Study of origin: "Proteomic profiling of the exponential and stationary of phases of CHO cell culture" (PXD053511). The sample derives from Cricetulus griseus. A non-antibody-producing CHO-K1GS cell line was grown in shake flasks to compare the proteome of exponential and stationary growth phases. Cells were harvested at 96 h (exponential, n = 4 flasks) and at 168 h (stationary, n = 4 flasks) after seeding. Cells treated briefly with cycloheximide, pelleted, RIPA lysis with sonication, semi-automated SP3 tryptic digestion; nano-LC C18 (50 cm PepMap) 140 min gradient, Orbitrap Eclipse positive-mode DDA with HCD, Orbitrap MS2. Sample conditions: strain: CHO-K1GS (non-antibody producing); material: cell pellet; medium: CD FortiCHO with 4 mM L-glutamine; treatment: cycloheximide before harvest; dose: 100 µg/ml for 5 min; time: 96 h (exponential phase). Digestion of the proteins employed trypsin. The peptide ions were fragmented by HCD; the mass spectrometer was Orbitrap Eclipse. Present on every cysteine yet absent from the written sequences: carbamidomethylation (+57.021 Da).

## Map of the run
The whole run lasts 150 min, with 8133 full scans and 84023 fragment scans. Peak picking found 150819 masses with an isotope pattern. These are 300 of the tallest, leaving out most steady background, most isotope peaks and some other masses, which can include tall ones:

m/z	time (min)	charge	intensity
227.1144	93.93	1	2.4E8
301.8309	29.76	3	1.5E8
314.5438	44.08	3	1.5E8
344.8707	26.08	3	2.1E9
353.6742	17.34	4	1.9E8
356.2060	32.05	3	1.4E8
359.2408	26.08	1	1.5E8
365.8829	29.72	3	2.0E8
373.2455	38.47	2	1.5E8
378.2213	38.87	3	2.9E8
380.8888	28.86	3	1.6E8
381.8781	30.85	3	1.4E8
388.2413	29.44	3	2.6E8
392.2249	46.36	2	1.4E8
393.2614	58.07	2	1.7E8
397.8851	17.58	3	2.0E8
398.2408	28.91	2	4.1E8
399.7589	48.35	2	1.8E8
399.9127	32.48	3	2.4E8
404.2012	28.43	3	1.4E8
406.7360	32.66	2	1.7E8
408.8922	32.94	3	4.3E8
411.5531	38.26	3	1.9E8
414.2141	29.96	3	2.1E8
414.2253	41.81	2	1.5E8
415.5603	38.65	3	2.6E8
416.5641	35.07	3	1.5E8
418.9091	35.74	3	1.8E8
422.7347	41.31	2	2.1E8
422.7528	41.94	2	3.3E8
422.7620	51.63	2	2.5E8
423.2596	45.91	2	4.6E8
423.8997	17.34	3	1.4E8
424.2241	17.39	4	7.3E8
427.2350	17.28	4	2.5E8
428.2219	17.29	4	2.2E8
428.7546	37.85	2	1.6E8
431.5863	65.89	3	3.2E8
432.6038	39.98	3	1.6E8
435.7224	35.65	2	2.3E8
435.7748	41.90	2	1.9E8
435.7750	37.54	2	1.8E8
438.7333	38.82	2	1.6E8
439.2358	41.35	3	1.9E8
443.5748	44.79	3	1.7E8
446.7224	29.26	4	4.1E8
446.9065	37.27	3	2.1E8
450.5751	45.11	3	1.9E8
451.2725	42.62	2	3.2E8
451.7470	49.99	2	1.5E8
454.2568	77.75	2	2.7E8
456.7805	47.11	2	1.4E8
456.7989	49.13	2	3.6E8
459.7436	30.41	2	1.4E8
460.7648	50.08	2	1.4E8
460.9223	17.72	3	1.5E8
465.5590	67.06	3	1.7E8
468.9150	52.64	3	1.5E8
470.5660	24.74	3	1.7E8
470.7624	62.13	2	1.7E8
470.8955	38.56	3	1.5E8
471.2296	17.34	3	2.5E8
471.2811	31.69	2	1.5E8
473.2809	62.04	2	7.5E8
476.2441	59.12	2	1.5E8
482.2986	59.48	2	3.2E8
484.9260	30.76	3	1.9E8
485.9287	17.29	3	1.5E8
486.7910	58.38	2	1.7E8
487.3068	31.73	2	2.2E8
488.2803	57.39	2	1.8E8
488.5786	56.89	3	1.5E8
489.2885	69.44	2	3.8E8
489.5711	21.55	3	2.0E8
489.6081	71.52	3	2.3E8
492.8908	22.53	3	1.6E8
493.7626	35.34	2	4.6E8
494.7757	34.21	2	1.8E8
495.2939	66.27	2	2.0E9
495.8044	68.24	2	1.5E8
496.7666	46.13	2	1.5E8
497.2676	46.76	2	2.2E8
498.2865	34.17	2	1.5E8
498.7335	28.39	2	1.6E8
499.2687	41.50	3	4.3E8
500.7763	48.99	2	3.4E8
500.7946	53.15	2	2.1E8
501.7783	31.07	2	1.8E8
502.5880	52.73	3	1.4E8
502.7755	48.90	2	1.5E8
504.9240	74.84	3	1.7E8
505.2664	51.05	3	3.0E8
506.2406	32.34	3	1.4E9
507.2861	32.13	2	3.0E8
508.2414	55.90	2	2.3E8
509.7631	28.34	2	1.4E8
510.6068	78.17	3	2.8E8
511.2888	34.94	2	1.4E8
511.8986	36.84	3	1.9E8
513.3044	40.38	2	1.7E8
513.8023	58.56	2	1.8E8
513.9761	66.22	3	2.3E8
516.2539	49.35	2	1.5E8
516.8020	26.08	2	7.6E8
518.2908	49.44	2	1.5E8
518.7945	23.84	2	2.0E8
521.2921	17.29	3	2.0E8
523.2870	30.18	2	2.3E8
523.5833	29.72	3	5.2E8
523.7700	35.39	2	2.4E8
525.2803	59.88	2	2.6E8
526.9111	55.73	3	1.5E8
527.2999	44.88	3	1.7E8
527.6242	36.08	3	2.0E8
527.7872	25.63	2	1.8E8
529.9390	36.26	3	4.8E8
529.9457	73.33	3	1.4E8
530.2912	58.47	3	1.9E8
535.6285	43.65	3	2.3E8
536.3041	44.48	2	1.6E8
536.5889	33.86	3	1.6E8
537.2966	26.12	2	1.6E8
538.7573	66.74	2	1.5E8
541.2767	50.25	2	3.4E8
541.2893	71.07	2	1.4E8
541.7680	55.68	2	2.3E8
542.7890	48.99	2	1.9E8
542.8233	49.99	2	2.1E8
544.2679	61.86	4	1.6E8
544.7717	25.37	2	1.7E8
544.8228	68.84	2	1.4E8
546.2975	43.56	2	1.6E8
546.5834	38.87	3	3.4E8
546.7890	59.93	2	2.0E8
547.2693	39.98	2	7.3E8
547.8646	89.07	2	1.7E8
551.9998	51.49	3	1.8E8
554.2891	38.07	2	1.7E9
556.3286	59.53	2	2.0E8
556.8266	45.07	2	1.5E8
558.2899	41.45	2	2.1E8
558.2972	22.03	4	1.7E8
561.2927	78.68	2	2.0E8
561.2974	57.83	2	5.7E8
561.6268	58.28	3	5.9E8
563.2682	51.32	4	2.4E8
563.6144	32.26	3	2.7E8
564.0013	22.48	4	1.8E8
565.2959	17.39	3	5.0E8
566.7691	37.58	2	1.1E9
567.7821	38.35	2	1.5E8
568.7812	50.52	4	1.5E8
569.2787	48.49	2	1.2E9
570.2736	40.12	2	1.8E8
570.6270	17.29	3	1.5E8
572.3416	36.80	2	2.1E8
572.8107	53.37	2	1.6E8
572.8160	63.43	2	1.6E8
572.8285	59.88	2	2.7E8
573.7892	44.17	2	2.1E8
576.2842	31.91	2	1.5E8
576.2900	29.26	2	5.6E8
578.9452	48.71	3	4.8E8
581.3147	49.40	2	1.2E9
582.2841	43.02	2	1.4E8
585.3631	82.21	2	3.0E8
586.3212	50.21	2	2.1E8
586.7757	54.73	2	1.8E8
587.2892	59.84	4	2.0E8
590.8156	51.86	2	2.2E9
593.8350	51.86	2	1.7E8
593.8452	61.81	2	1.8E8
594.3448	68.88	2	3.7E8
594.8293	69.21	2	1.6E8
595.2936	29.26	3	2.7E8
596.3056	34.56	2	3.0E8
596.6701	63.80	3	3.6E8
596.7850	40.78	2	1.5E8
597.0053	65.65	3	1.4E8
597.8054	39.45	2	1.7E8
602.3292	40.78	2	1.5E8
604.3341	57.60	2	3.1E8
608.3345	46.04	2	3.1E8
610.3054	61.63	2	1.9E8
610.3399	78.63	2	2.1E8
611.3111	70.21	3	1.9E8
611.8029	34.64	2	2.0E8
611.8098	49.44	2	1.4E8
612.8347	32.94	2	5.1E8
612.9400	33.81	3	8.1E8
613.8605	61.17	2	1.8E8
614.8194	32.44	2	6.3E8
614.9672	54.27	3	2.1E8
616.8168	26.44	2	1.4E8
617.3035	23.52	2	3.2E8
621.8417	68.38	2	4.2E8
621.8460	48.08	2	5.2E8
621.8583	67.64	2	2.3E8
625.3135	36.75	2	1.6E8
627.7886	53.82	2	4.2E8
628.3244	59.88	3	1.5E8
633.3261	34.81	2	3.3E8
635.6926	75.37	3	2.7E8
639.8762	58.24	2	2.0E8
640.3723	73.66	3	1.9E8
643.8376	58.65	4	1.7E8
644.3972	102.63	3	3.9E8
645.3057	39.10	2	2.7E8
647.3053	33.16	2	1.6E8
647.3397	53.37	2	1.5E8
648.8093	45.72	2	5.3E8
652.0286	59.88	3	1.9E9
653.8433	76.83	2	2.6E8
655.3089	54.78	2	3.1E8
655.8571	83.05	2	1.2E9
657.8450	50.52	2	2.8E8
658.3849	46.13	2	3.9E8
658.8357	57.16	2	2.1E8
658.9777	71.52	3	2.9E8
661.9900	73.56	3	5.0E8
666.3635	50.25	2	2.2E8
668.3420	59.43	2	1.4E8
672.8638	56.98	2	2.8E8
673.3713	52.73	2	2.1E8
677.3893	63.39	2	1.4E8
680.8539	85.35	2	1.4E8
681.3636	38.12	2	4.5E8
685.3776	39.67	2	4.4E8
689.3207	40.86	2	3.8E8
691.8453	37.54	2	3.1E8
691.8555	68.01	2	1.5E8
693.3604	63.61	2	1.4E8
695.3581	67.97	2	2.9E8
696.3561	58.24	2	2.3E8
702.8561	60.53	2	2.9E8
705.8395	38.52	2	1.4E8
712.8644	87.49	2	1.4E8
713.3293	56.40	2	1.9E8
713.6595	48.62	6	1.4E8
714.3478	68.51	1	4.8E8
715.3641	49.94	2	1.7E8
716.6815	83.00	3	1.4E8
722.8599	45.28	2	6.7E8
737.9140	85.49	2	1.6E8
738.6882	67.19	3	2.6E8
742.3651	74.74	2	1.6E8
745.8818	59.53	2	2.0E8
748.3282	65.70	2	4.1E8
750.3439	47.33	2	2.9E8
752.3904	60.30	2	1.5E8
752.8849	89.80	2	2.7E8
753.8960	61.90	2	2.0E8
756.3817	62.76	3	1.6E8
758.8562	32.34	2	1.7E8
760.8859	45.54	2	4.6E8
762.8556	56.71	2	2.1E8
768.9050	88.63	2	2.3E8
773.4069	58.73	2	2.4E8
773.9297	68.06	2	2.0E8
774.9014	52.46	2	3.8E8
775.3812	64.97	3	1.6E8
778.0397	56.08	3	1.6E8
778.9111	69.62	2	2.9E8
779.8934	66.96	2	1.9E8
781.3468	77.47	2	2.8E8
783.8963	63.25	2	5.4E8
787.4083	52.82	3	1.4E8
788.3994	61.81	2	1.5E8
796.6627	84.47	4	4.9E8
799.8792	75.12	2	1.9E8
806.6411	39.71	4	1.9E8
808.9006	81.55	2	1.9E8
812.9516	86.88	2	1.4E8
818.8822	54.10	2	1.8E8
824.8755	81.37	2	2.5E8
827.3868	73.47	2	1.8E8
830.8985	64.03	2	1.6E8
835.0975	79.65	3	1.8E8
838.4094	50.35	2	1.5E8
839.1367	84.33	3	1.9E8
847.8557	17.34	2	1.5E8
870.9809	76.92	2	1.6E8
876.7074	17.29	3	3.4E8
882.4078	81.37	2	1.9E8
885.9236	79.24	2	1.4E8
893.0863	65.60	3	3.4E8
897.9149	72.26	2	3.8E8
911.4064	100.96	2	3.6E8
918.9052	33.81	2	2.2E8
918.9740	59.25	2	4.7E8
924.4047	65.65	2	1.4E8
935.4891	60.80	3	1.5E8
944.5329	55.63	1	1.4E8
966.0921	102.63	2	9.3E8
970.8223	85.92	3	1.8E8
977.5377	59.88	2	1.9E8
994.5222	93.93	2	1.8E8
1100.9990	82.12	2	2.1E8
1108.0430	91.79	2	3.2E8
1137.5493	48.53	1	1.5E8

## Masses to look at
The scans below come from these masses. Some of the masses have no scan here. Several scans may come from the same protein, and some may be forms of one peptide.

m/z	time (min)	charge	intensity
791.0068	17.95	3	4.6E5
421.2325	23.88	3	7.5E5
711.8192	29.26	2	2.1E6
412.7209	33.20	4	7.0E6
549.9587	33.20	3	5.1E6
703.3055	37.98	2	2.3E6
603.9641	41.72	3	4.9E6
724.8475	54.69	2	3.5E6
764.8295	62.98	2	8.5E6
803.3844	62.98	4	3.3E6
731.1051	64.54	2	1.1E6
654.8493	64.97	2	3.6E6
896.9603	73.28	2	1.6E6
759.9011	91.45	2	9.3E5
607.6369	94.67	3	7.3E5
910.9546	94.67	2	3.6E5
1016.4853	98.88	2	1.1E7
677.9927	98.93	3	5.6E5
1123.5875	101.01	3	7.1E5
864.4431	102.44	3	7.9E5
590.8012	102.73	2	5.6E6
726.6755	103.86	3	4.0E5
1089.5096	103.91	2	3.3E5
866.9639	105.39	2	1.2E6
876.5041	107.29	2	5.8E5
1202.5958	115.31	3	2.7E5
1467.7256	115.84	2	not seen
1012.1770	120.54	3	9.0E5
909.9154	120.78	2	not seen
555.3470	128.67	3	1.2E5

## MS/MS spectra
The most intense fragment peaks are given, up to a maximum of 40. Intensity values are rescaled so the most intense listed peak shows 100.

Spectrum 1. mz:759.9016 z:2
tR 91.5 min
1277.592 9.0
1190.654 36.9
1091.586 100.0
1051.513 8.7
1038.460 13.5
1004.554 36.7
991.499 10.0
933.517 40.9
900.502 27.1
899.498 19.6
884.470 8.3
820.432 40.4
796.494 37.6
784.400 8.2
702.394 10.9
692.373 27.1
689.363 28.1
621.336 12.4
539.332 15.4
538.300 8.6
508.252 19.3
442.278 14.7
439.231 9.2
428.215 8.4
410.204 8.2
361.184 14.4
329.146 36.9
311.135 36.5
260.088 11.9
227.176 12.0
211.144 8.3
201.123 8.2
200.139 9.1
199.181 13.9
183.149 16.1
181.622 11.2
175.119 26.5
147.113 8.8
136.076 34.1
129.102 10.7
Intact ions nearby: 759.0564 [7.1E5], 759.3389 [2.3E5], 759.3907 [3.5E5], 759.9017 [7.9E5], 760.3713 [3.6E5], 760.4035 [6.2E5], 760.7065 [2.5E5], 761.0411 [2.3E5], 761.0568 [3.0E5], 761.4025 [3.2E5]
ID: EAQVSALQALFGER, probability 0.99
Identified fragments:
175.119,y1
311.135,b3-H2O
329.146,b3
361.184,y3
410.204,b4-H2O
428.215,b4
508.252,y4
621.336,y5
692.373,y6
820.432,y7
933.517,y8
1004.554,y9
1091.586,y10
1190.654,y11

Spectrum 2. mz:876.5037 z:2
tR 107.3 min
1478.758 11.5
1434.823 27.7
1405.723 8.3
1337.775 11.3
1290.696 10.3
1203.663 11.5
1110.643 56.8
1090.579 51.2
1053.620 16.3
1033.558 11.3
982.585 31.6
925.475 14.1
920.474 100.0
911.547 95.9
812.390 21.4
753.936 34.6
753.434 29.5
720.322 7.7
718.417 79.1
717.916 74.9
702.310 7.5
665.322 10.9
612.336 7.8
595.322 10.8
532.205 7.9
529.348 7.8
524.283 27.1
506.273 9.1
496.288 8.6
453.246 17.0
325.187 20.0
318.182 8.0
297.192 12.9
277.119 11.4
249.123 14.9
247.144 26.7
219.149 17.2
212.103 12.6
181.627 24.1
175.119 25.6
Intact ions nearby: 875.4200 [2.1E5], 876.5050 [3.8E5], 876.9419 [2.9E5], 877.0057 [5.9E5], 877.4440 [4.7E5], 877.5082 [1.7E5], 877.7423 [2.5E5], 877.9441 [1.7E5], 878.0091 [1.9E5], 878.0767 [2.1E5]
ID: FVAPGGLGAAPWVALVAR, probability 0.99
Identified fragments:
175.119,y1
212.103,internal PGG
219.149,a2
247.144,b2
318.182,b3
325.187,internal VAPG
453.246,internal PGGLGA
529.348,y5
717.916,y15++
718.417,y15++ 13C
753.434,y16++
753.936,y16++ 13C
911.547,y8
982.585,y9
1053.620,y10
1110.643,y11
1337.775,y14
1434.823,y15
Looks chimeric with: LEAANLPAGISLPASANLLFSTNSTR (3+, m/z 876.81): b6 612.336, y6 665.322, y7 812.390, y8 925.475, y14 1478.758

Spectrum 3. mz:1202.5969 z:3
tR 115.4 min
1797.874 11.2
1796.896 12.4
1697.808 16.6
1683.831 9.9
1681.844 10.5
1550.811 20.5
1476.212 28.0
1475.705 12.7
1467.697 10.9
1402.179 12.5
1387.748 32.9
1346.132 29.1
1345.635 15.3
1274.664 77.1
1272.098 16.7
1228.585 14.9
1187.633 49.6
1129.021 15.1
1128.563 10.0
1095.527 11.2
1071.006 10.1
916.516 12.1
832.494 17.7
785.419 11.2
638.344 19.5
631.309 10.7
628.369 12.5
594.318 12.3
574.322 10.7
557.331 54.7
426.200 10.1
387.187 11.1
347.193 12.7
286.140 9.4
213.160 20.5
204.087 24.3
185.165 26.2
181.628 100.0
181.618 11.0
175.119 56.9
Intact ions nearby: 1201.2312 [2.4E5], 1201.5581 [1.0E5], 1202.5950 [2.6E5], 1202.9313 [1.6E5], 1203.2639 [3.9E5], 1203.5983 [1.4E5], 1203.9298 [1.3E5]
ID: VLGTDGLFLFSSLDTDQDMYISPEEFKPIAEK, probability 0.99
Identified fragments:
185.165,a2
213.160,b2
286.140,internal DGL
347.193,y3
387.187,internal LGTD
557.331,y5
594.318,y10++
631.309,internal PEEFK
785.419,b8-H2O
832.494,y7
916.516,b9
1071.006,y18++
1187.633,y10
1228.585,y21++
1272.098,y22++
1274.664,y11
1345.635,y23++
1346.132,y23++ 13C
1387.748,y12
1402.179,y24++
1475.705,y25++
1476.212,y25++ 13C
1550.811,y13
1681.844,b16
1796.896,y15

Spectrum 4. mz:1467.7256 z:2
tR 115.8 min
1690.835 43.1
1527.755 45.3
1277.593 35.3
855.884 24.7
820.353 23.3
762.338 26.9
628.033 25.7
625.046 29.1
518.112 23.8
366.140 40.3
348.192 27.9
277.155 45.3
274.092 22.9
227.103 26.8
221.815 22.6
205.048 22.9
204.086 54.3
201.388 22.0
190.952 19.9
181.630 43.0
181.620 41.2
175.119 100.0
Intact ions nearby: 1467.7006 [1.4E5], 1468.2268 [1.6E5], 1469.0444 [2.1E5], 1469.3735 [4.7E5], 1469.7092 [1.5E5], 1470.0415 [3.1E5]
ID: not identified

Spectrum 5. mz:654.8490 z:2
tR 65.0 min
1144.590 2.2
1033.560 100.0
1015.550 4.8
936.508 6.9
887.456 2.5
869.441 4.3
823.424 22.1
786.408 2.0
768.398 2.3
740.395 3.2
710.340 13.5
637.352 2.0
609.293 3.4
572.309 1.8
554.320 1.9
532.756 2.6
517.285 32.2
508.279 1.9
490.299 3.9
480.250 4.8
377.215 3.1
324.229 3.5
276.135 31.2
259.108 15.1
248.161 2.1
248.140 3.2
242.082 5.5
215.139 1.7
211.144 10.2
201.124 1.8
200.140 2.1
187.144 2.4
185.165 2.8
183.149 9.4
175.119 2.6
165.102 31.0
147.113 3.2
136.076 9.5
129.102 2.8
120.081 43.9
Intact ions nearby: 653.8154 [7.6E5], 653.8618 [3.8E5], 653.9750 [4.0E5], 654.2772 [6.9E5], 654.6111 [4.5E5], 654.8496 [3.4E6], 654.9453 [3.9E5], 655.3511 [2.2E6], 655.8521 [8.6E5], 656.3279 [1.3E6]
ID: FQPLLTETMTK, probability 0.99
Identified fragments:
120.081,immonium F
129.102,y1-H2O
147.113,y1
183.149,internal PL-CO
187.144,internal LT-CO
211.144,internal PL
215.139,internal LT
248.140,a2
248.161,y2
259.108,b2-NH3
276.135,b2
324.229,internal PLL
480.250,y4
508.279,y9-H2O++
517.285,y9++
554.320,internal PLLTE
572.309,y10-H2O++
609.293,y5
710.340,y6
823.424,y7
936.508,y8
1015.550,y9-H2O
1033.560,y9

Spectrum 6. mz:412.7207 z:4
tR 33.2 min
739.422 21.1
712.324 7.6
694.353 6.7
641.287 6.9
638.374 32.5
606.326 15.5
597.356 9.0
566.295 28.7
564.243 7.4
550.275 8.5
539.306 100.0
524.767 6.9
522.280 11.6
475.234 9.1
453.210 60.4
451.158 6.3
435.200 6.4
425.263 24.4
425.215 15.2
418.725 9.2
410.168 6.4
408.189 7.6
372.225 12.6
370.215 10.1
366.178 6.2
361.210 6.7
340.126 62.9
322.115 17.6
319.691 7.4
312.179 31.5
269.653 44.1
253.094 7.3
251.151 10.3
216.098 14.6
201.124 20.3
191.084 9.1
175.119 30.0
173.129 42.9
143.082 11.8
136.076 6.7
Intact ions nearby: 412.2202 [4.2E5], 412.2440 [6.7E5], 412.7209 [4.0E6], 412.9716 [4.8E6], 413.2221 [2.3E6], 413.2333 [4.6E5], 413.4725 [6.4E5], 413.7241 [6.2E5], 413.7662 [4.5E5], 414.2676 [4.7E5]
ID: SDHLIQTNTVNLHR, probability 0.99
Identified fragments:
173.129,internal TV-CO
175.119,y1
201.124,internal TV
216.098,internal TN
251.151,internal HL
253.094,internal DH
312.179,y2
319.691,y5++
322.115,b3-H2O
340.126,b3
361.210,y6-H2O++
366.178,internal DHL
370.215,y6++
418.725,y7-NH3++
425.215,a4
425.263,y3
435.200,b4-H2O
453.210,b4
522.280,y4-NH3
539.306,y4
566.295,b5
638.374,y5
694.353,b6
739.422,y6

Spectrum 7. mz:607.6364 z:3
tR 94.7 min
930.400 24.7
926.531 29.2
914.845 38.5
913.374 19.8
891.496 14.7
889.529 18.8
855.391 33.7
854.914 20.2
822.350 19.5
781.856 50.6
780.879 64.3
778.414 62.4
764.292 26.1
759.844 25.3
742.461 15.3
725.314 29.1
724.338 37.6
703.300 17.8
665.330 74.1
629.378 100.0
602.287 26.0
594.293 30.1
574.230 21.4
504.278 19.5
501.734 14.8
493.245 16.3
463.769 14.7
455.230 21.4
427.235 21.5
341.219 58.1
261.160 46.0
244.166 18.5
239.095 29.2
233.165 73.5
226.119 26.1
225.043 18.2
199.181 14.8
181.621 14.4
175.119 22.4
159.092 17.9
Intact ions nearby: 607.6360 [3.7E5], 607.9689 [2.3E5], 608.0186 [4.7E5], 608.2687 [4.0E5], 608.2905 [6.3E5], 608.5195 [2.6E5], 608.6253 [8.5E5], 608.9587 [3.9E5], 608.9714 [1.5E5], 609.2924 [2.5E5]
ID: GNCEIINELLATSMQK, probability 0.90
Identified fragments:
341.219,internal IIN
493.245,y4
574.230,b5
594.293,y5
665.330,y6
778.414,y7
891.496,y8
913.374,b8-NH3
930.400,b8

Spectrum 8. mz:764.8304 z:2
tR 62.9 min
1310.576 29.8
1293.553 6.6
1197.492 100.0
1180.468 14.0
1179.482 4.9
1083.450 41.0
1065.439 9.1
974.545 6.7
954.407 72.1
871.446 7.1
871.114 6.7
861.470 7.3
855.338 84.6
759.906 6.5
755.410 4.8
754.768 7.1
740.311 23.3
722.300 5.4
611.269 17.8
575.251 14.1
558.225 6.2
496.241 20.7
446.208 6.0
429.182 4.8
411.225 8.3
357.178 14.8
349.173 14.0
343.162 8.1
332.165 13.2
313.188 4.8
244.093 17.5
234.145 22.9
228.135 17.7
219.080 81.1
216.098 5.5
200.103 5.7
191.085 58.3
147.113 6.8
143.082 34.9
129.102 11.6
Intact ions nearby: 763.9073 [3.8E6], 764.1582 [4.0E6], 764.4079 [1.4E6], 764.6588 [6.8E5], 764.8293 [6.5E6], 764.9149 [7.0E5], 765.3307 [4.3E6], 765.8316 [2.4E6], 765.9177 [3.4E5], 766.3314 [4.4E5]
ID: SMINEVDEDFDSK, probability 0.99
Identified fragments:
129.102,y1-H2O
147.113,y1
191.085,a2
216.098,internal NE-CO
219.080,b2
228.135,internal IN
234.145,y2
244.093,internal NE
332.165,b3
343.162,internal NEV
349.173,y3
357.178,internal INE
429.182,b4-NH3
446.208,b4
496.241,y4
558.225,b5-NH3
575.251,b5
611.269,y5
722.300,y6-H2O
740.311,y6
855.338,y7
954.407,y8
1065.439,y9-H2O
1083.450,y9
1179.482,y10-H2O
1197.492,y10
1293.553,y11-NH3
1310.576,y11

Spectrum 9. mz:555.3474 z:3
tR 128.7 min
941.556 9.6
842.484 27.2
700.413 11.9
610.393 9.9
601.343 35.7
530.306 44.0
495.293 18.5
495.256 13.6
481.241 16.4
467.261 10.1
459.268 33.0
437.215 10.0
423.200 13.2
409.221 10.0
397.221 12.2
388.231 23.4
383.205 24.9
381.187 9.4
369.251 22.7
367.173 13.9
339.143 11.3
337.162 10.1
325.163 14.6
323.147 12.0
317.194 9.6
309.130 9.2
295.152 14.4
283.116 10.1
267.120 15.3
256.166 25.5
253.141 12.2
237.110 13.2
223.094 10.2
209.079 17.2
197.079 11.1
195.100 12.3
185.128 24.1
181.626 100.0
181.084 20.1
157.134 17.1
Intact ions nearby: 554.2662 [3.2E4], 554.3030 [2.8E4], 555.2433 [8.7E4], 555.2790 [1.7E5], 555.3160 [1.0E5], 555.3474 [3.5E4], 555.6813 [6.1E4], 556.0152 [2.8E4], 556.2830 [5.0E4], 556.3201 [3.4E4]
ID: ALALLGALVAAVAAAAAAR, probability 0.99
Identified fragments:
157.134,a2
185.128,b2
256.166,b3
317.194,y3
369.251,b4
388.231,y4
459.268,y5
530.306,y6
601.343,y7
610.393,b7
700.413,y8
842.484,y10
941.556,y11

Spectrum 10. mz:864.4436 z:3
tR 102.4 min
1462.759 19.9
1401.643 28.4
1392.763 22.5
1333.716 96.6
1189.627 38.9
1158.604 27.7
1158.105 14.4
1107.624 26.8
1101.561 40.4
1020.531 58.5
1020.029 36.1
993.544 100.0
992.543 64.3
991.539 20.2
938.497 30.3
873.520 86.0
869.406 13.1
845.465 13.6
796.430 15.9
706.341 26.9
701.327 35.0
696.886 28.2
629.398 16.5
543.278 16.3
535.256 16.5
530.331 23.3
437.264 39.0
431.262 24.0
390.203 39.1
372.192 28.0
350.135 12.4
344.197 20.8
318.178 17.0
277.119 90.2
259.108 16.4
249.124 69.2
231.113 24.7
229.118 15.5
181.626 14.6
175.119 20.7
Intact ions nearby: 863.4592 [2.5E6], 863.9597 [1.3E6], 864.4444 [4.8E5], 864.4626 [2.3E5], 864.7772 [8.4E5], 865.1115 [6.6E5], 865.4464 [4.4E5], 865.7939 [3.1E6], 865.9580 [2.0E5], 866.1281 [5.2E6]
ID: EFLYYADVKEPESFPFVVLGNK, probability 0.99
Identified fragments:
249.124,a2
259.108,b2-H2O
277.119,b2
318.178,y3
344.197,internal PFV
350.135,internal YAD
372.192,b3-H2O
390.203,b3
431.262,y4
437.264,y8++
530.331,y5
535.256,b4-H2O
629.398,y6
845.465,y15++
873.520,y8
938.497,y17++
1020.029,y18++
1020.531,y18++ 13C
1101.561,y19++
1107.624,y10
1158.105,y20++
1158.604,y20++ 13C
1333.716,y12
1462.759,y13

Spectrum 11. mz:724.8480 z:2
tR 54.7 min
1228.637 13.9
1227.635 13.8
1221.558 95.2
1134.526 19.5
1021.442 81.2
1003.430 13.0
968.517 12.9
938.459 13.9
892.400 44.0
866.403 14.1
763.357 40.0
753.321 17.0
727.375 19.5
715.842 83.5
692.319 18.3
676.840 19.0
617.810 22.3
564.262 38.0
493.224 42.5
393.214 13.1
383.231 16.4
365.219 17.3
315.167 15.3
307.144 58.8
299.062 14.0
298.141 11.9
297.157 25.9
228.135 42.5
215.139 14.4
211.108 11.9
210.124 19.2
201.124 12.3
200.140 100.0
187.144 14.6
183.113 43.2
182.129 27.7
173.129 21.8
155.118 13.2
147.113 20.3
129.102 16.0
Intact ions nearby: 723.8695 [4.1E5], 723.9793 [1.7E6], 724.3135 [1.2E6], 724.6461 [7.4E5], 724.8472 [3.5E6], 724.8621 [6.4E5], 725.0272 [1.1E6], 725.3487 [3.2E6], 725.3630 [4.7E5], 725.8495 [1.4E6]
ID: QVSIEEAQAWCK, probability 0.99
Identified fragments:
129.102,y1-H2O
147.113,y1
173.129,internal SI-CO
183.113,internal SI-H2O
200.140,a2
201.124,internal SI
210.124,b2-H2O
211.108,b2-NH3
228.135,b2
297.157,b3-H2O
298.141,b3-NH3
307.144,y2
315.167,b3
493.224,y3
564.262,y4
692.319,y5
715.842,parent-H2O++
763.357,y6
892.400,y7
938.459,b9-H2O
1003.430,y8-H2O
1021.442,y8
1134.526,y9
1221.558,y10

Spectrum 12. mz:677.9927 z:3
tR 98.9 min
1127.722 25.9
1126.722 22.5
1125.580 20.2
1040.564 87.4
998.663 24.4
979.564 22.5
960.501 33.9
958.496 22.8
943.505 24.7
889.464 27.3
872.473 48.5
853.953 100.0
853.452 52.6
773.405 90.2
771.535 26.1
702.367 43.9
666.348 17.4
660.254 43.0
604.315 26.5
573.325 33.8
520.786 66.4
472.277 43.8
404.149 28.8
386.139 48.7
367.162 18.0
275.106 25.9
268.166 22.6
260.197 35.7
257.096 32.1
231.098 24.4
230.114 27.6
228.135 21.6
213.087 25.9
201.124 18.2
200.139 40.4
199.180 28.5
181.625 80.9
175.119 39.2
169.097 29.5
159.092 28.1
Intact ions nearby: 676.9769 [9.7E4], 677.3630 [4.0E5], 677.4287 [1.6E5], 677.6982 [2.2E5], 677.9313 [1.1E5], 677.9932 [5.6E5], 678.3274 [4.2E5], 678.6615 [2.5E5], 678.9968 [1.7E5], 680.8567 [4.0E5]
ID: [Acetyl]-MTEWETATPAVAETPDIK, probability 0.99
Identified fragments:
159.092,immonium W
169.097,internal PA
213.087,internal PD
231.098,internal TE
257.096,b2-H2O
260.197,y2
268.166,internal PAV
275.106,b2
386.139,b3-H2O
404.149,b3
472.277,y4
520.786,y10++
573.325,y5
702.367,y6
773.405,y7
872.473,y8
943.505,y9
1040.564,y10

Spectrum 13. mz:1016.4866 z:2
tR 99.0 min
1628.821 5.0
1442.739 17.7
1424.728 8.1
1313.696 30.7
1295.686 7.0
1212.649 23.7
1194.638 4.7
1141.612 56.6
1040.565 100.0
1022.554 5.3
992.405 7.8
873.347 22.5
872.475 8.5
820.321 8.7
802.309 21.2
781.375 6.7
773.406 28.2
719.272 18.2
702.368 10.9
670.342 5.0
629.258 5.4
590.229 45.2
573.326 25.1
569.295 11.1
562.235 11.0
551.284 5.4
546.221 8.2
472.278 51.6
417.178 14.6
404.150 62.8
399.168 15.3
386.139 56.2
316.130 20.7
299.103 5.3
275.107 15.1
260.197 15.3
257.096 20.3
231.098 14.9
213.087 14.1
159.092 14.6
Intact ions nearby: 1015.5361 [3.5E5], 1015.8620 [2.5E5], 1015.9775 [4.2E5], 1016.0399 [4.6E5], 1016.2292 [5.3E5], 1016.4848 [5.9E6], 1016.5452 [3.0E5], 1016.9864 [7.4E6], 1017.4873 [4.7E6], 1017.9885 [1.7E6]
Same neutral mass as scan 12, in a different charge state and at about the same time. Shared peaks include that scan's b3, y2, y4, y5, y6, y7, y8 and y10.
ID: [Acetyl]-MTEWETATPAVAETPDIK, probability 0.99
Identified fragments:
159.092,immonium W
213.087,internal PD
231.098,internal TE
257.096,b2-H2O
260.197,y2
275.107,b2
316.130,internal EW
386.139,b3-H2O
399.168,internal TEW-H2O
404.150,b3
417.178,internal TEW
472.278,y4
546.221,internal TEWE
562.235,a4
569.295,internal PAVAET
573.326,y5
590.229,b4
702.368,y6
719.272,b5
773.406,y7
802.309,b6-H2O
820.321,b6
872.475,y8
873.347,b7-H2O
992.405,b8
1022.554,y10-H2O
1040.565,y10
1141.612,y11
1194.638,y12-H2O
1212.649,y12
1295.686,y13-H2O
1313.696,y13
1424.728,y14-H2O
1442.739,y14
1628.821,y15

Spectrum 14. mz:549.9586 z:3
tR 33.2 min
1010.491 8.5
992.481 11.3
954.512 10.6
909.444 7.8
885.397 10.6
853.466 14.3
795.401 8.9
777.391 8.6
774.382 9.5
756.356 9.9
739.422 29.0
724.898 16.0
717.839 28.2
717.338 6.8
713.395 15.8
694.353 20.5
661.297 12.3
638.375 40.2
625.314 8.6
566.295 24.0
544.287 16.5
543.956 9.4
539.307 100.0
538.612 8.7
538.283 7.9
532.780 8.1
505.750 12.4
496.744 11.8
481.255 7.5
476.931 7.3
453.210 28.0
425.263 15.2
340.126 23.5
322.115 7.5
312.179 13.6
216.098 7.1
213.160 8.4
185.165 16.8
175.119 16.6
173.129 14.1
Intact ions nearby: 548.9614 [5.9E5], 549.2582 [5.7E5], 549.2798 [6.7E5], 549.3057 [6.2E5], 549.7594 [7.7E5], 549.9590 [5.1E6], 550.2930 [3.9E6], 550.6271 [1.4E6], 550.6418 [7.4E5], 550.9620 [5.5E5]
Same neutral mass as scan 6, in a different charge state and at about the same time. The peaks in common include that scan's b5, b6, y1, y2, y3, y4, y5 and y6.
ID: SDHLIQTNTVNLHR, probability 0.99
Identified fragments:
175.119,y1
216.098,internal TN
312.179,y2
322.115,b3-H2O
340.126,b3
425.263,y3
453.210,b4
496.744,b9-H2O++
505.750,b9++
532.780,y9-H2O++
539.307,y4
543.956,parent-H2O+++
544.287,parent-NH3+++
566.295,b5
638.375,y5
694.353,b6
739.422,y6
777.391,b7-H2O
795.401,b7
853.466,y7
909.444,b8
954.512,y8
992.481,b9-H2O
1010.491,b9

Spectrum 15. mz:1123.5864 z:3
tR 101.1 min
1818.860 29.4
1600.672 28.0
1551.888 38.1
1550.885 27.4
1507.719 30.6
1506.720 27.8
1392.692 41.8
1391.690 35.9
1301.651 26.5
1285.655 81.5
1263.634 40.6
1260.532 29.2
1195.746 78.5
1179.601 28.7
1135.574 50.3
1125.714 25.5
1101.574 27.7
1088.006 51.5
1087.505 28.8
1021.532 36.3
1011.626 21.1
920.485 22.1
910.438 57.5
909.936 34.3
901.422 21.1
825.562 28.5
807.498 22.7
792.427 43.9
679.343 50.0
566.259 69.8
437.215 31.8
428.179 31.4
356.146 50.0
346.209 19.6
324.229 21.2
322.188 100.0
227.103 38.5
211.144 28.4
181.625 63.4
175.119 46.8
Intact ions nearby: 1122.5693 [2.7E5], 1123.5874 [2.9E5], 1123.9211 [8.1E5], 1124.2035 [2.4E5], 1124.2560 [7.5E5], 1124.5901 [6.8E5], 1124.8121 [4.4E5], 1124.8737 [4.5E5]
ID: FLKPLLIGELAPEEPSQDGAQNTQLIEDFR, probability 0.99
Identified fragments:
175.119,y1
211.144,internal PL
227.103,internal PE
322.188,y2
324.229,internal PLL
356.146,internal PEE
428.179,internal PSQD
437.215,y3
566.259,y4
679.343,y5
792.427,y6
825.562,b7
901.422,y16-NH3++
909.936,y16++
910.438,y16++ 13C
920.485,y7
1011.626,b9
1021.532,y8
1087.505,y19++
1088.006,y19++ 13C
1135.574,y9
1195.746,b11
1263.634,y10
1391.690,y12
1392.692,y12 13C
1506.720,y13
1507.719,y13 13C
1550.885,b14
1551.888,b14 13C
1818.860,y16

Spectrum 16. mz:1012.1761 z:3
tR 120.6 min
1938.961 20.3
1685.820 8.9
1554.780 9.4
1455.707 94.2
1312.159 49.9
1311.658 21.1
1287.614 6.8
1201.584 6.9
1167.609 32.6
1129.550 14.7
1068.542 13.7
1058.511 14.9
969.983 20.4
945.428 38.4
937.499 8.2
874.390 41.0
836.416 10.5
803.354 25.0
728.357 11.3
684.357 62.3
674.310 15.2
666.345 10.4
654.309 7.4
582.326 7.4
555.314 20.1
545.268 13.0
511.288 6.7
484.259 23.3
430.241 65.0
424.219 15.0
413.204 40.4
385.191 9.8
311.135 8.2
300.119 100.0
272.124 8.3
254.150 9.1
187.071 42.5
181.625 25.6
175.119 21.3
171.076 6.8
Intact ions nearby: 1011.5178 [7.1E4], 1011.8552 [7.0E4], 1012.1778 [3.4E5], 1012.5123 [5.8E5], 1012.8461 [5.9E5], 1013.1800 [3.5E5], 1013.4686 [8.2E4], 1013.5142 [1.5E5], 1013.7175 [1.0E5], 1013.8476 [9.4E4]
ID: [Acetyl]-AGELPGSSLLEPGVMVPASAALAAEEDPASR, probability 0.99
Identified fragments:
171.076,b2
175.119,y1
187.071,internal GE
254.150,internal PGV
272.124,a3
300.119,b3
385.191,internal PGVM
413.204,b4
430.241,y4
484.259,internal PGVMV
511.288,internal PASAAL
545.268,y5
555.314,internal PGSSLL
654.309,b7
674.310,y6
728.357,y15++
803.354,y7
836.416,b9-H2O
874.390,y8
945.428,y9
969.983,y20++
1058.511,y10
1129.550,y11
1287.614,y13
1311.658,y27++
1312.159,y27++ 13C
1455.707,y15
1554.780,y16
1685.820,y17
1938.961,y20

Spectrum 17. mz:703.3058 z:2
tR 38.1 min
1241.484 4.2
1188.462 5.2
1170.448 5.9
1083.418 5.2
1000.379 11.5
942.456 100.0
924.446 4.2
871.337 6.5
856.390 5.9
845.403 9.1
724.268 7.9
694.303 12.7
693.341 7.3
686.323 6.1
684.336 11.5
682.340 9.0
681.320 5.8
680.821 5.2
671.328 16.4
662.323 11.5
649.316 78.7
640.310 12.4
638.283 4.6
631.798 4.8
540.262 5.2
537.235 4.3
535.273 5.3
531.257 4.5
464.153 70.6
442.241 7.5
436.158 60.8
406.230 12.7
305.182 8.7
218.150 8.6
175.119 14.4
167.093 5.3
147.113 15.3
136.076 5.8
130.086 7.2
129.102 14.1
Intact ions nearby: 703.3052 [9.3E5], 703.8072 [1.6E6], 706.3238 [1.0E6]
ID: DN[Ammonia-loss]GGHPYFETSAK, probability 0.70; another sequence or form, probability 0.30
Identified fragments:
129.102,y1-H2O
130.086,y1-NH3
136.076,immonium Y
147.113,y1
218.150,y2
305.182,y3
406.230,y4
436.158,a5
464.153,b5
531.257,y9-H2O++
535.273,y5
537.235,internal PYFE
540.262,y9++
638.283,internal PYFET
682.340,y6
694.303,parent-H2O++
724.268,b7
845.403,y7
871.337,b8
924.446,y8-H2O
942.456,y8
1000.379,b9
1083.418,b10-H2O
1170.448,b11-H2O
1188.462,b11
1241.484,b12-H2O

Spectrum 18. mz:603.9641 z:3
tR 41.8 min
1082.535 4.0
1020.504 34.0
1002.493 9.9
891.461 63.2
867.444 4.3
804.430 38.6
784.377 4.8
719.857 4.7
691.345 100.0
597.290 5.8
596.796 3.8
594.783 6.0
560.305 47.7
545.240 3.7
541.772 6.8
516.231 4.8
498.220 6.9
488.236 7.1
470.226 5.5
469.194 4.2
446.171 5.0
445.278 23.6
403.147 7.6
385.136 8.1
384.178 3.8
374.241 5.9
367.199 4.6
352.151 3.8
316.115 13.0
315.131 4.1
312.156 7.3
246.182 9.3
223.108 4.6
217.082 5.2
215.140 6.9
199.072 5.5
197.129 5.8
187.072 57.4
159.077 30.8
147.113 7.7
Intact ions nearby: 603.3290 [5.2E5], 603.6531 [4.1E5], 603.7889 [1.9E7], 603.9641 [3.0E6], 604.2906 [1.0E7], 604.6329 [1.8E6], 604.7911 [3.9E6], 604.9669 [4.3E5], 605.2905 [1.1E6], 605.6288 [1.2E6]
ID: ELEDLQSQQENALHR, probability 0.90
Identified fragments:
215.140,a2
469.194,b4-H2O
541.772,y9++
596.796,y10-H2O++
597.290,y10-NH3++
719.857,y12++
784.377,y13++
867.444,y7
1082.535,y9
Looks chimeric with: GEESLMDAQVK (2+, m/z 603.79): y1 147.113, b2 187.072, y2 246.182, b3 316.115, y3 374.241, b4 403.147, y4 445.278, b5 516.231, y5 560.305, y6 691.345, y7 804.430, y8 891.461, y9 1020.504

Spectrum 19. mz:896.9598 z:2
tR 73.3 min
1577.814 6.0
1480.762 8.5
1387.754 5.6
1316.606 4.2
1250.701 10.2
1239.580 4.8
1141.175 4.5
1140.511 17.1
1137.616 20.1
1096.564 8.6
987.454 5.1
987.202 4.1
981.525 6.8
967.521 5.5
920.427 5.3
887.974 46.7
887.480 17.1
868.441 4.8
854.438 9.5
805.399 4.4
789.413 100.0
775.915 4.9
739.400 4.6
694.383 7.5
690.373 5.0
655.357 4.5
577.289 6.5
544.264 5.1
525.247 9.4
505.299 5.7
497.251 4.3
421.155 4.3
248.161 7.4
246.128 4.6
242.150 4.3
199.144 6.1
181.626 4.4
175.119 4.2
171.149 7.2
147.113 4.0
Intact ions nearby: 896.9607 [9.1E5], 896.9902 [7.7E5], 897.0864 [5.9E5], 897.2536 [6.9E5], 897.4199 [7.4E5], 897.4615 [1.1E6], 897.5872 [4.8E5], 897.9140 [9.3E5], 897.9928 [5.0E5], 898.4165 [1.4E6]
ID: QSPPSSLEIYQTLSSR, probability 0.90
Identified fragments:
175.119,y1
789.413,y14++
854.438,y7
967.521,y8
1096.564,y9
1480.762,y13
1577.814,y14
Looks chimeric with: QLYHLGVIEAYSGLTK (2+, m/z 896.49): y1 147.113, b2 242.150, y2 248.161, y5 505.299, b5 655.357, y7 739.400, y8 868.441, y9 981.525, y11 1137.616, y12 1250.701, y13 1387.754

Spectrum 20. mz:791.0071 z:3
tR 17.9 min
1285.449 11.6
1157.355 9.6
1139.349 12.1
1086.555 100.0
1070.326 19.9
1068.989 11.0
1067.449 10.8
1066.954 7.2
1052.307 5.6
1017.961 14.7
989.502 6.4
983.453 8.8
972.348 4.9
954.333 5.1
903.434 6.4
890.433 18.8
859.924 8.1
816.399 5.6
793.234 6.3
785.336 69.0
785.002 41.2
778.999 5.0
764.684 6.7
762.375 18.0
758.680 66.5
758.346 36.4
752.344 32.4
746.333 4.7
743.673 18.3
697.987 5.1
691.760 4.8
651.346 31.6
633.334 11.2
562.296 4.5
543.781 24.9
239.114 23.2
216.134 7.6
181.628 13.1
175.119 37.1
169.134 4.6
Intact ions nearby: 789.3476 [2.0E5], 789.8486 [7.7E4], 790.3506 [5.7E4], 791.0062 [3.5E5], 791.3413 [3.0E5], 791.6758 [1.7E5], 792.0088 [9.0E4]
ID: HTS[Phospho]CSSAGSDSKPVQEASNVSR, probability 0.95
Identified fragments:
175.119,y1
216.134,internal SK
239.114,b2
543.781,y10++
562.296,y5
633.334,y6
651.346,y12++
691.760,b13++
758.346,parent-H3PO4+++
758.680,parent-H3PO4+++ 13C
762.375,y7
785.002,parent-H2O+++
785.336,parent-NH3+++
793.234,b7-H2O
816.399,y16++
859.924,y17++
890.433,y8
903.434,y18++
972.348,b10-H3PO4
983.453,y19++
989.502,y9
1017.961,y20-H3PO4++
1052.307,b10-H2O
1066.954,y20++
1067.449,y20++ 13C
1070.326,b10
1086.555,y10
1139.349,b11-H2O
1157.355,b11
1285.449,b12

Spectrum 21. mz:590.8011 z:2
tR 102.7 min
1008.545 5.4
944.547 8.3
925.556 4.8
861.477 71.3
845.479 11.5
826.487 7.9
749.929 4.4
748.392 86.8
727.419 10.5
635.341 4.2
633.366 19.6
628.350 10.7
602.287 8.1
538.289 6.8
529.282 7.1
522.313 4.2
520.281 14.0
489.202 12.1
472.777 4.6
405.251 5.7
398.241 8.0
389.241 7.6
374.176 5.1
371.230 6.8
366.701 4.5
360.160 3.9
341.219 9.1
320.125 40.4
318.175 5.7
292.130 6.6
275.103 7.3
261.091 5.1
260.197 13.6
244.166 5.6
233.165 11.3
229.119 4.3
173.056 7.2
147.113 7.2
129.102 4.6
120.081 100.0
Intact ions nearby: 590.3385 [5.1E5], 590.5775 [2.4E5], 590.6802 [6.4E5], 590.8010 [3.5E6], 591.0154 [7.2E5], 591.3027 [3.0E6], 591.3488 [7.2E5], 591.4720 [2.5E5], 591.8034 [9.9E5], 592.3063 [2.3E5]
ID: DGFIDLMELK, probability 0.99
Identified fragments:
120.081,immonium F
129.102,y1-H2O
147.113,y1
173.056,b2
229.119,internal ID
260.197,y2
261.091,internal ME
292.130,a3
320.125,b3
360.160,internal DLM
371.230,y3-H2O
374.176,internal LME
389.241,y3
489.202,internal DLME
520.281,y4
633.366,y5
748.392,y6
861.477,y7
1008.545,y8
Looks chimeric with: TPLEPPPIVVVVMGPPK (3+, m/z 590.68): y2 244.166, y3 341.219, y4 398.241, y5 529.282, b5 538.289, y6 628.350, b6 635.341, y7 727.419, y8 826.487, b8 845.479, y9 925.556, b9 944.547

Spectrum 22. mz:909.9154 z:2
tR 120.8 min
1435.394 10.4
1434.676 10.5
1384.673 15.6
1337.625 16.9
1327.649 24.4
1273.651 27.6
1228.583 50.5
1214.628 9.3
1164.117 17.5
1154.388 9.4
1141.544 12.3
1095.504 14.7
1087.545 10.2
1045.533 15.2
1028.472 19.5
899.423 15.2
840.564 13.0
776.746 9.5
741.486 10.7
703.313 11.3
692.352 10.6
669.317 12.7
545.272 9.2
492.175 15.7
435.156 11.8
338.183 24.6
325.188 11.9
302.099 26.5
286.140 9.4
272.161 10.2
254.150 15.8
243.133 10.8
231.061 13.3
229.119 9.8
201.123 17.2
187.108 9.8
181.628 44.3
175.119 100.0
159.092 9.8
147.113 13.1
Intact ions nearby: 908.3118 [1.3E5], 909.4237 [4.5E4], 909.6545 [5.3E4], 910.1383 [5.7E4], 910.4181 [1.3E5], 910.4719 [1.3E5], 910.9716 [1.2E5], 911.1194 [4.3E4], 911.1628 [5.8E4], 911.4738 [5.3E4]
ID: none found

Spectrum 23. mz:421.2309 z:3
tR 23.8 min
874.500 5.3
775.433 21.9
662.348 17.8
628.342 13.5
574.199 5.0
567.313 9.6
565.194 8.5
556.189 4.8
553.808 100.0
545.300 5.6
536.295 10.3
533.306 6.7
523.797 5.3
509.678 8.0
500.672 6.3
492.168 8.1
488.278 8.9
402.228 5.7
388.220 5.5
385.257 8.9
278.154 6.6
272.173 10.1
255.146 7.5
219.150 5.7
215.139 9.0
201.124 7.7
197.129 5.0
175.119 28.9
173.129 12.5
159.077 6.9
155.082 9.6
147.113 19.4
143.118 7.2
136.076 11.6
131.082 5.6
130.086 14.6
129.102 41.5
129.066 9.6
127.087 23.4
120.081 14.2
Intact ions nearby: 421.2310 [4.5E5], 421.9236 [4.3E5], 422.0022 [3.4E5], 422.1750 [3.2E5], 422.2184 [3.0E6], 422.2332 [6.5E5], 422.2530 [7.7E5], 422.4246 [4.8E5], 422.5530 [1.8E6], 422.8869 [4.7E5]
ID: GASATVLEETRK, probability 0.99
Identified fragments:
129.066,b2
129.102,y1-H2O
130.086,y1-NH3
147.113,y1
388.220,y6++
488.278,y8++
523.797,y9++
533.306,y4
567.313,y10++
662.348,y5
775.433,y6
874.500,y7

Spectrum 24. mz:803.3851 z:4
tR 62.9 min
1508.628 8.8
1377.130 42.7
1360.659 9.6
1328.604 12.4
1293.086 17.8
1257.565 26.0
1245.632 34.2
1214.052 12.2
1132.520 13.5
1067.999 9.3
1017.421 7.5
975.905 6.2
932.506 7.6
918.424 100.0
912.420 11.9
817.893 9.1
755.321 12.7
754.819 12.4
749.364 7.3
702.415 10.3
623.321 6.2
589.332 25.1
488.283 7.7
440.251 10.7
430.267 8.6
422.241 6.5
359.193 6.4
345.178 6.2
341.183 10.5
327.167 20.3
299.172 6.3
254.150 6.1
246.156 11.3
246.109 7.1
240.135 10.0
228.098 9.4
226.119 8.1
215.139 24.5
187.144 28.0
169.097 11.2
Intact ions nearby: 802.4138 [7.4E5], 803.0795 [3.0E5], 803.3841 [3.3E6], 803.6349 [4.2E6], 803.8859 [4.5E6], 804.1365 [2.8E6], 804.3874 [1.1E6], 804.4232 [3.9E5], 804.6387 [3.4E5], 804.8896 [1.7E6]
ID: LTGSVPAASYEEEELHHDPSEETLTIEAR, probability 0.99
Identified fragments:
169.097,internal PA
187.144,a2
215.139,b2
228.098,internal TGS-H2O
240.135,internal PAA
246.109,internal TGS
246.156,y2
254.150,b3-H2O
327.167,internal PAAS
341.183,b4-H2O
345.178,internal TGSV
359.193,b4
440.251,b5-H2O
488.283,y4
589.332,y5
623.321,y11++
702.415,y6
749.364,y13++
817.893,y14++
918.424,y24+++
932.506,y8
1067.999,y18++
1132.520,y19++
1214.052,y20++
1245.632,y11
1257.565,y21++
1293.086,y22++
1328.604,y23++
1360.659,y12
1377.130,y24++

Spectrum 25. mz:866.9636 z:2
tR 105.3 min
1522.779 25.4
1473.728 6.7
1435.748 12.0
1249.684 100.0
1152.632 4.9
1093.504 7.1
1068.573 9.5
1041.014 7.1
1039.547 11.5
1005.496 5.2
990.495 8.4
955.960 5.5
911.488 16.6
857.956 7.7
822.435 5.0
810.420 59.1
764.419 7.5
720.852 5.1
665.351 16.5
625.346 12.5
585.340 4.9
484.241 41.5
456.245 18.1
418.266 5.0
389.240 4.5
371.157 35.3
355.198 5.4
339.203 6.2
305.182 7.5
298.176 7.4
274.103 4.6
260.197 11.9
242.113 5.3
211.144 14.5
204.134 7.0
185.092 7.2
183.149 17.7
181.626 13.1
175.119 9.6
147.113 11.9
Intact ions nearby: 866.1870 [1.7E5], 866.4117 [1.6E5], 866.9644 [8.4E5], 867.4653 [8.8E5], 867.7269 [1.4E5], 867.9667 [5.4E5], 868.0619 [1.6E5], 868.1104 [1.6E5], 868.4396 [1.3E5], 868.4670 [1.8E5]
ID: LPSGEPLQFVFEEIK, probability 0.99
Identified fragments:
147.113,y1
183.149,a2
185.092,internal PS
211.144,b2
242.113,internal PSG
260.197,y2
274.103,internal SGE
298.176,b3
339.203,internal PLQ
355.198,b4
371.157,internal PSGE
389.240,y3
456.245,y7++
484.241,b5
585.340,internal PLQFV
625.346,y10++
665.351,y5
764.419,y6
810.420,y14++
822.435,b8
857.956,parent-H2O++
911.488,y7
1039.547,y8
1068.573,b10
1152.632,y9
1249.684,y10
1435.748,y12
1473.728,b13
1522.779,y13

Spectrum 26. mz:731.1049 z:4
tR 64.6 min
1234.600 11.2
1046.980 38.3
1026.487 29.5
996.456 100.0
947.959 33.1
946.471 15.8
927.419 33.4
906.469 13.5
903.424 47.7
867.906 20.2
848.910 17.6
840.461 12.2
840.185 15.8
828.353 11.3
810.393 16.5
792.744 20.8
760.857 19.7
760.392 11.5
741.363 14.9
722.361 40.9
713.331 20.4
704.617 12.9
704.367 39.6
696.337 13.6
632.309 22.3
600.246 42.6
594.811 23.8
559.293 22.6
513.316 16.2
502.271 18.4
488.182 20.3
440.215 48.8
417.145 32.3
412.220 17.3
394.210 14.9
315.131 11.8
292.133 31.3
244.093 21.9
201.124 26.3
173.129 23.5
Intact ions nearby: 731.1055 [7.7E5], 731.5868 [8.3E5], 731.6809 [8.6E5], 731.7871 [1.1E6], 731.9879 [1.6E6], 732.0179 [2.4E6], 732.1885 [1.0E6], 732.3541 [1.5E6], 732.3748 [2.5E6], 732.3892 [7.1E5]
ID: unidentified

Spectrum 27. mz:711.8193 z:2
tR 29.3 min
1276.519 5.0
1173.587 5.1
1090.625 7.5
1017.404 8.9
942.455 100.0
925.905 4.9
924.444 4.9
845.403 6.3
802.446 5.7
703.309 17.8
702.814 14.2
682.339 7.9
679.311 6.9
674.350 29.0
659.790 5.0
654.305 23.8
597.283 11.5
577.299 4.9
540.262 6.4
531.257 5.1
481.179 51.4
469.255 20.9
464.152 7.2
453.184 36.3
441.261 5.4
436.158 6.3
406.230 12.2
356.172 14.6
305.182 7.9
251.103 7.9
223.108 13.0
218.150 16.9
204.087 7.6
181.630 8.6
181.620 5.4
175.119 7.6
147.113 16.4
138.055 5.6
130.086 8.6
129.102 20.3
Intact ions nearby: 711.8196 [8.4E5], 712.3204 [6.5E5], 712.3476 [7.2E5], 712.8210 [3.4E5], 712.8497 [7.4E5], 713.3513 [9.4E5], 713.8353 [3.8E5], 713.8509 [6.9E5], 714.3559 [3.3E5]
ID: DNGGHPYFETSAK, probability 0.99
Identified fragments:
129.102,y1-H2O
130.086,y1-NH3
147.113,y1
218.150,y2
305.182,y3
406.230,y4
453.184,a5
464.152,b5-NH3
481.179,b5
531.257,y9-H2O++
540.262,y9++
597.283,y11++
654.305,y12++
682.339,y6
702.814,parent-H2O++
703.309,parent-NH3++
845.403,y7
924.444,y8-H2O
942.455,y8
1017.404,b9
1276.519,b12

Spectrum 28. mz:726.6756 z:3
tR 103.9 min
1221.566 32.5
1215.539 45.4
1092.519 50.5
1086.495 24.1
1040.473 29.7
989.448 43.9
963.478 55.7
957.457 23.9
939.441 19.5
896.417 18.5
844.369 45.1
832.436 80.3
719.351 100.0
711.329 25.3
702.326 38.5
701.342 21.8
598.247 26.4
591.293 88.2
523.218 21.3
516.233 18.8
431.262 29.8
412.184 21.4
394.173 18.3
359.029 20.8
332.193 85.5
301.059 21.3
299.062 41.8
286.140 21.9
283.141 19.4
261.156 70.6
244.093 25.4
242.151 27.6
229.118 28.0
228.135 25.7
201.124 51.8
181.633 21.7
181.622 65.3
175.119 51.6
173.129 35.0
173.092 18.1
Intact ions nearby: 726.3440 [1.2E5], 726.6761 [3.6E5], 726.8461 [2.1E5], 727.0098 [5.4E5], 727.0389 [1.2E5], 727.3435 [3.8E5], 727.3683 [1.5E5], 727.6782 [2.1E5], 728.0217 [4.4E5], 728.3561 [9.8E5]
ID: EAGATEGLDLEEMLQCVANK, probability 0.99
Identified fragments:
173.092,a2
201.124,internal LD-CO
229.118,internal LD
242.151,internal LQ
261.156,y2
286.140,internal GLD
332.193,y3
412.184,b5-H2O
431.262,y4
591.293,y5
598.247,b7-H2O
702.326,y6-NH3
711.329,b8-H2O
719.351,y6
832.436,y7
844.369,b9
939.441,b10-H2O
957.457,b10
963.478,y8
1086.495,b11
1092.519,y9
1215.539,b12
1221.566,y10

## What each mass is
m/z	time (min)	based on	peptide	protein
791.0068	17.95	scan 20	HTS[Phospho]CSSAGSDSKPVQEASNVSR	Stim2
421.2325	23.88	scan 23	GASATVLEETRK	Herc2
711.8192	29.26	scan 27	DNGGHPYFETSAK	Rab9a
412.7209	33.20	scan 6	SDHLIQTNTVNLHR	Rab9a
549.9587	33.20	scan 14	SDHLIQTNTVNLHR	Rab9a
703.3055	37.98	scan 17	DN[Ammonia-loss]GGHPYFETSAK (uncertain)	Rab9a, if the peptide is right
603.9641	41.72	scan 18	ELEDLQSQQENALHR	Selenon
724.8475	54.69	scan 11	QVSIEEAQAWCK	Rab9a
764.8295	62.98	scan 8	SMINEVDEDFDSK	Chymotrypsin-C-like protein (A0A061IEE2)
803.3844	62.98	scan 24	LTGSVPAASYEEEELHHDPSEETLTIEAR	a variant or close relative of Selenon
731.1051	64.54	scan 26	not assigned	-
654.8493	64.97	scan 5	FQPLLTETMTK	Selenon
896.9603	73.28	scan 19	QSPPSSLEIYQTLSSR	Stim2
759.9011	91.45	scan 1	EAQVSALQALFGER	Orc5
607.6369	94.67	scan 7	GNCEIINELLATSMQK	Shcbp1
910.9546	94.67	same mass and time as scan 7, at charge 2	GNCEIINELLATSMQK	Shcbp1
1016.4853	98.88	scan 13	[Acetyl]-MTEWETATPAVAETPDIK	Rps5
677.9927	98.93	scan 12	[Acetyl]-MTEWETATPAVAETPDIK	Rps5
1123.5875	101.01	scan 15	FLKPLLIGELAPEEPSQDGAQNTQLIEDFR	Fads3
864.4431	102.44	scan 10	EFLYYADVKEPESFPFVVLGNK	Rab9a
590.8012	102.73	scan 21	DGFIDLMELK	Chymotrypsin-C-like protein (A0A061IEE2)
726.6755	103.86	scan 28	EAGATEGLDLEEMLQCVANK	Shcbp1
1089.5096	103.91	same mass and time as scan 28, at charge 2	EAGATEGLDLEEMLQCVANK	Shcbp1
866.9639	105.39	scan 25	LPSGEPLQFVFEEIK	Selenon
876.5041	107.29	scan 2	FVAPGGLGAAPWVALVAR	Rnf149
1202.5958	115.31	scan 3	VLGTDGLFLFSSLDTDQDMYISPEEFKPIAEK	Selenon
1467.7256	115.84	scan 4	not assigned	-
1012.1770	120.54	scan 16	[Acetyl]-AGELPGSSLLEPGVMVPASAALAAEEDPASR	Shcbp1
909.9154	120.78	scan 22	not assigned	-
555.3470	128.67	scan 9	ALALLGALVAAVAAAAAAR	Selenon

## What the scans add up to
- Scans 3, 5, 9, 18, 24 and 25: 6 peptides of Selenoprotein N isoform X2 (Selenon, A0A9J7JUE2) or of its close relatives.
- Scans 6, 10, 11, 14 and 27: 4 peptides of small monomeric GTPase (Rab9a, G3I185). These scans cover residues 104-125, 132-156 and 179-192 of its 201 residues. Scan 17 may belong here too.
- Scans 7, 16 and 28: 3 peptides of SHC SH2 domain-binding protein 1 (Shcbp1, G3I3N1). These scans cover residues 2-32, 573-592 and 607-622 of its 668 residues.
- Scans 8 and 21: 2 peptides of Chymotrypsin-C-like protein (H671_2g6339, A0A061IEE2). These scans cover residues 108-117 and 134-146 of its 668 residues.
- Scans 19 and 20: 2 peptides of LOW QUALITY PROTEIN: stromal interaction molecule 2 isoform X3 (Stim2, A0A9J7ETR8). These scans cover residues 682-697 and 769-790 of its 820 residues.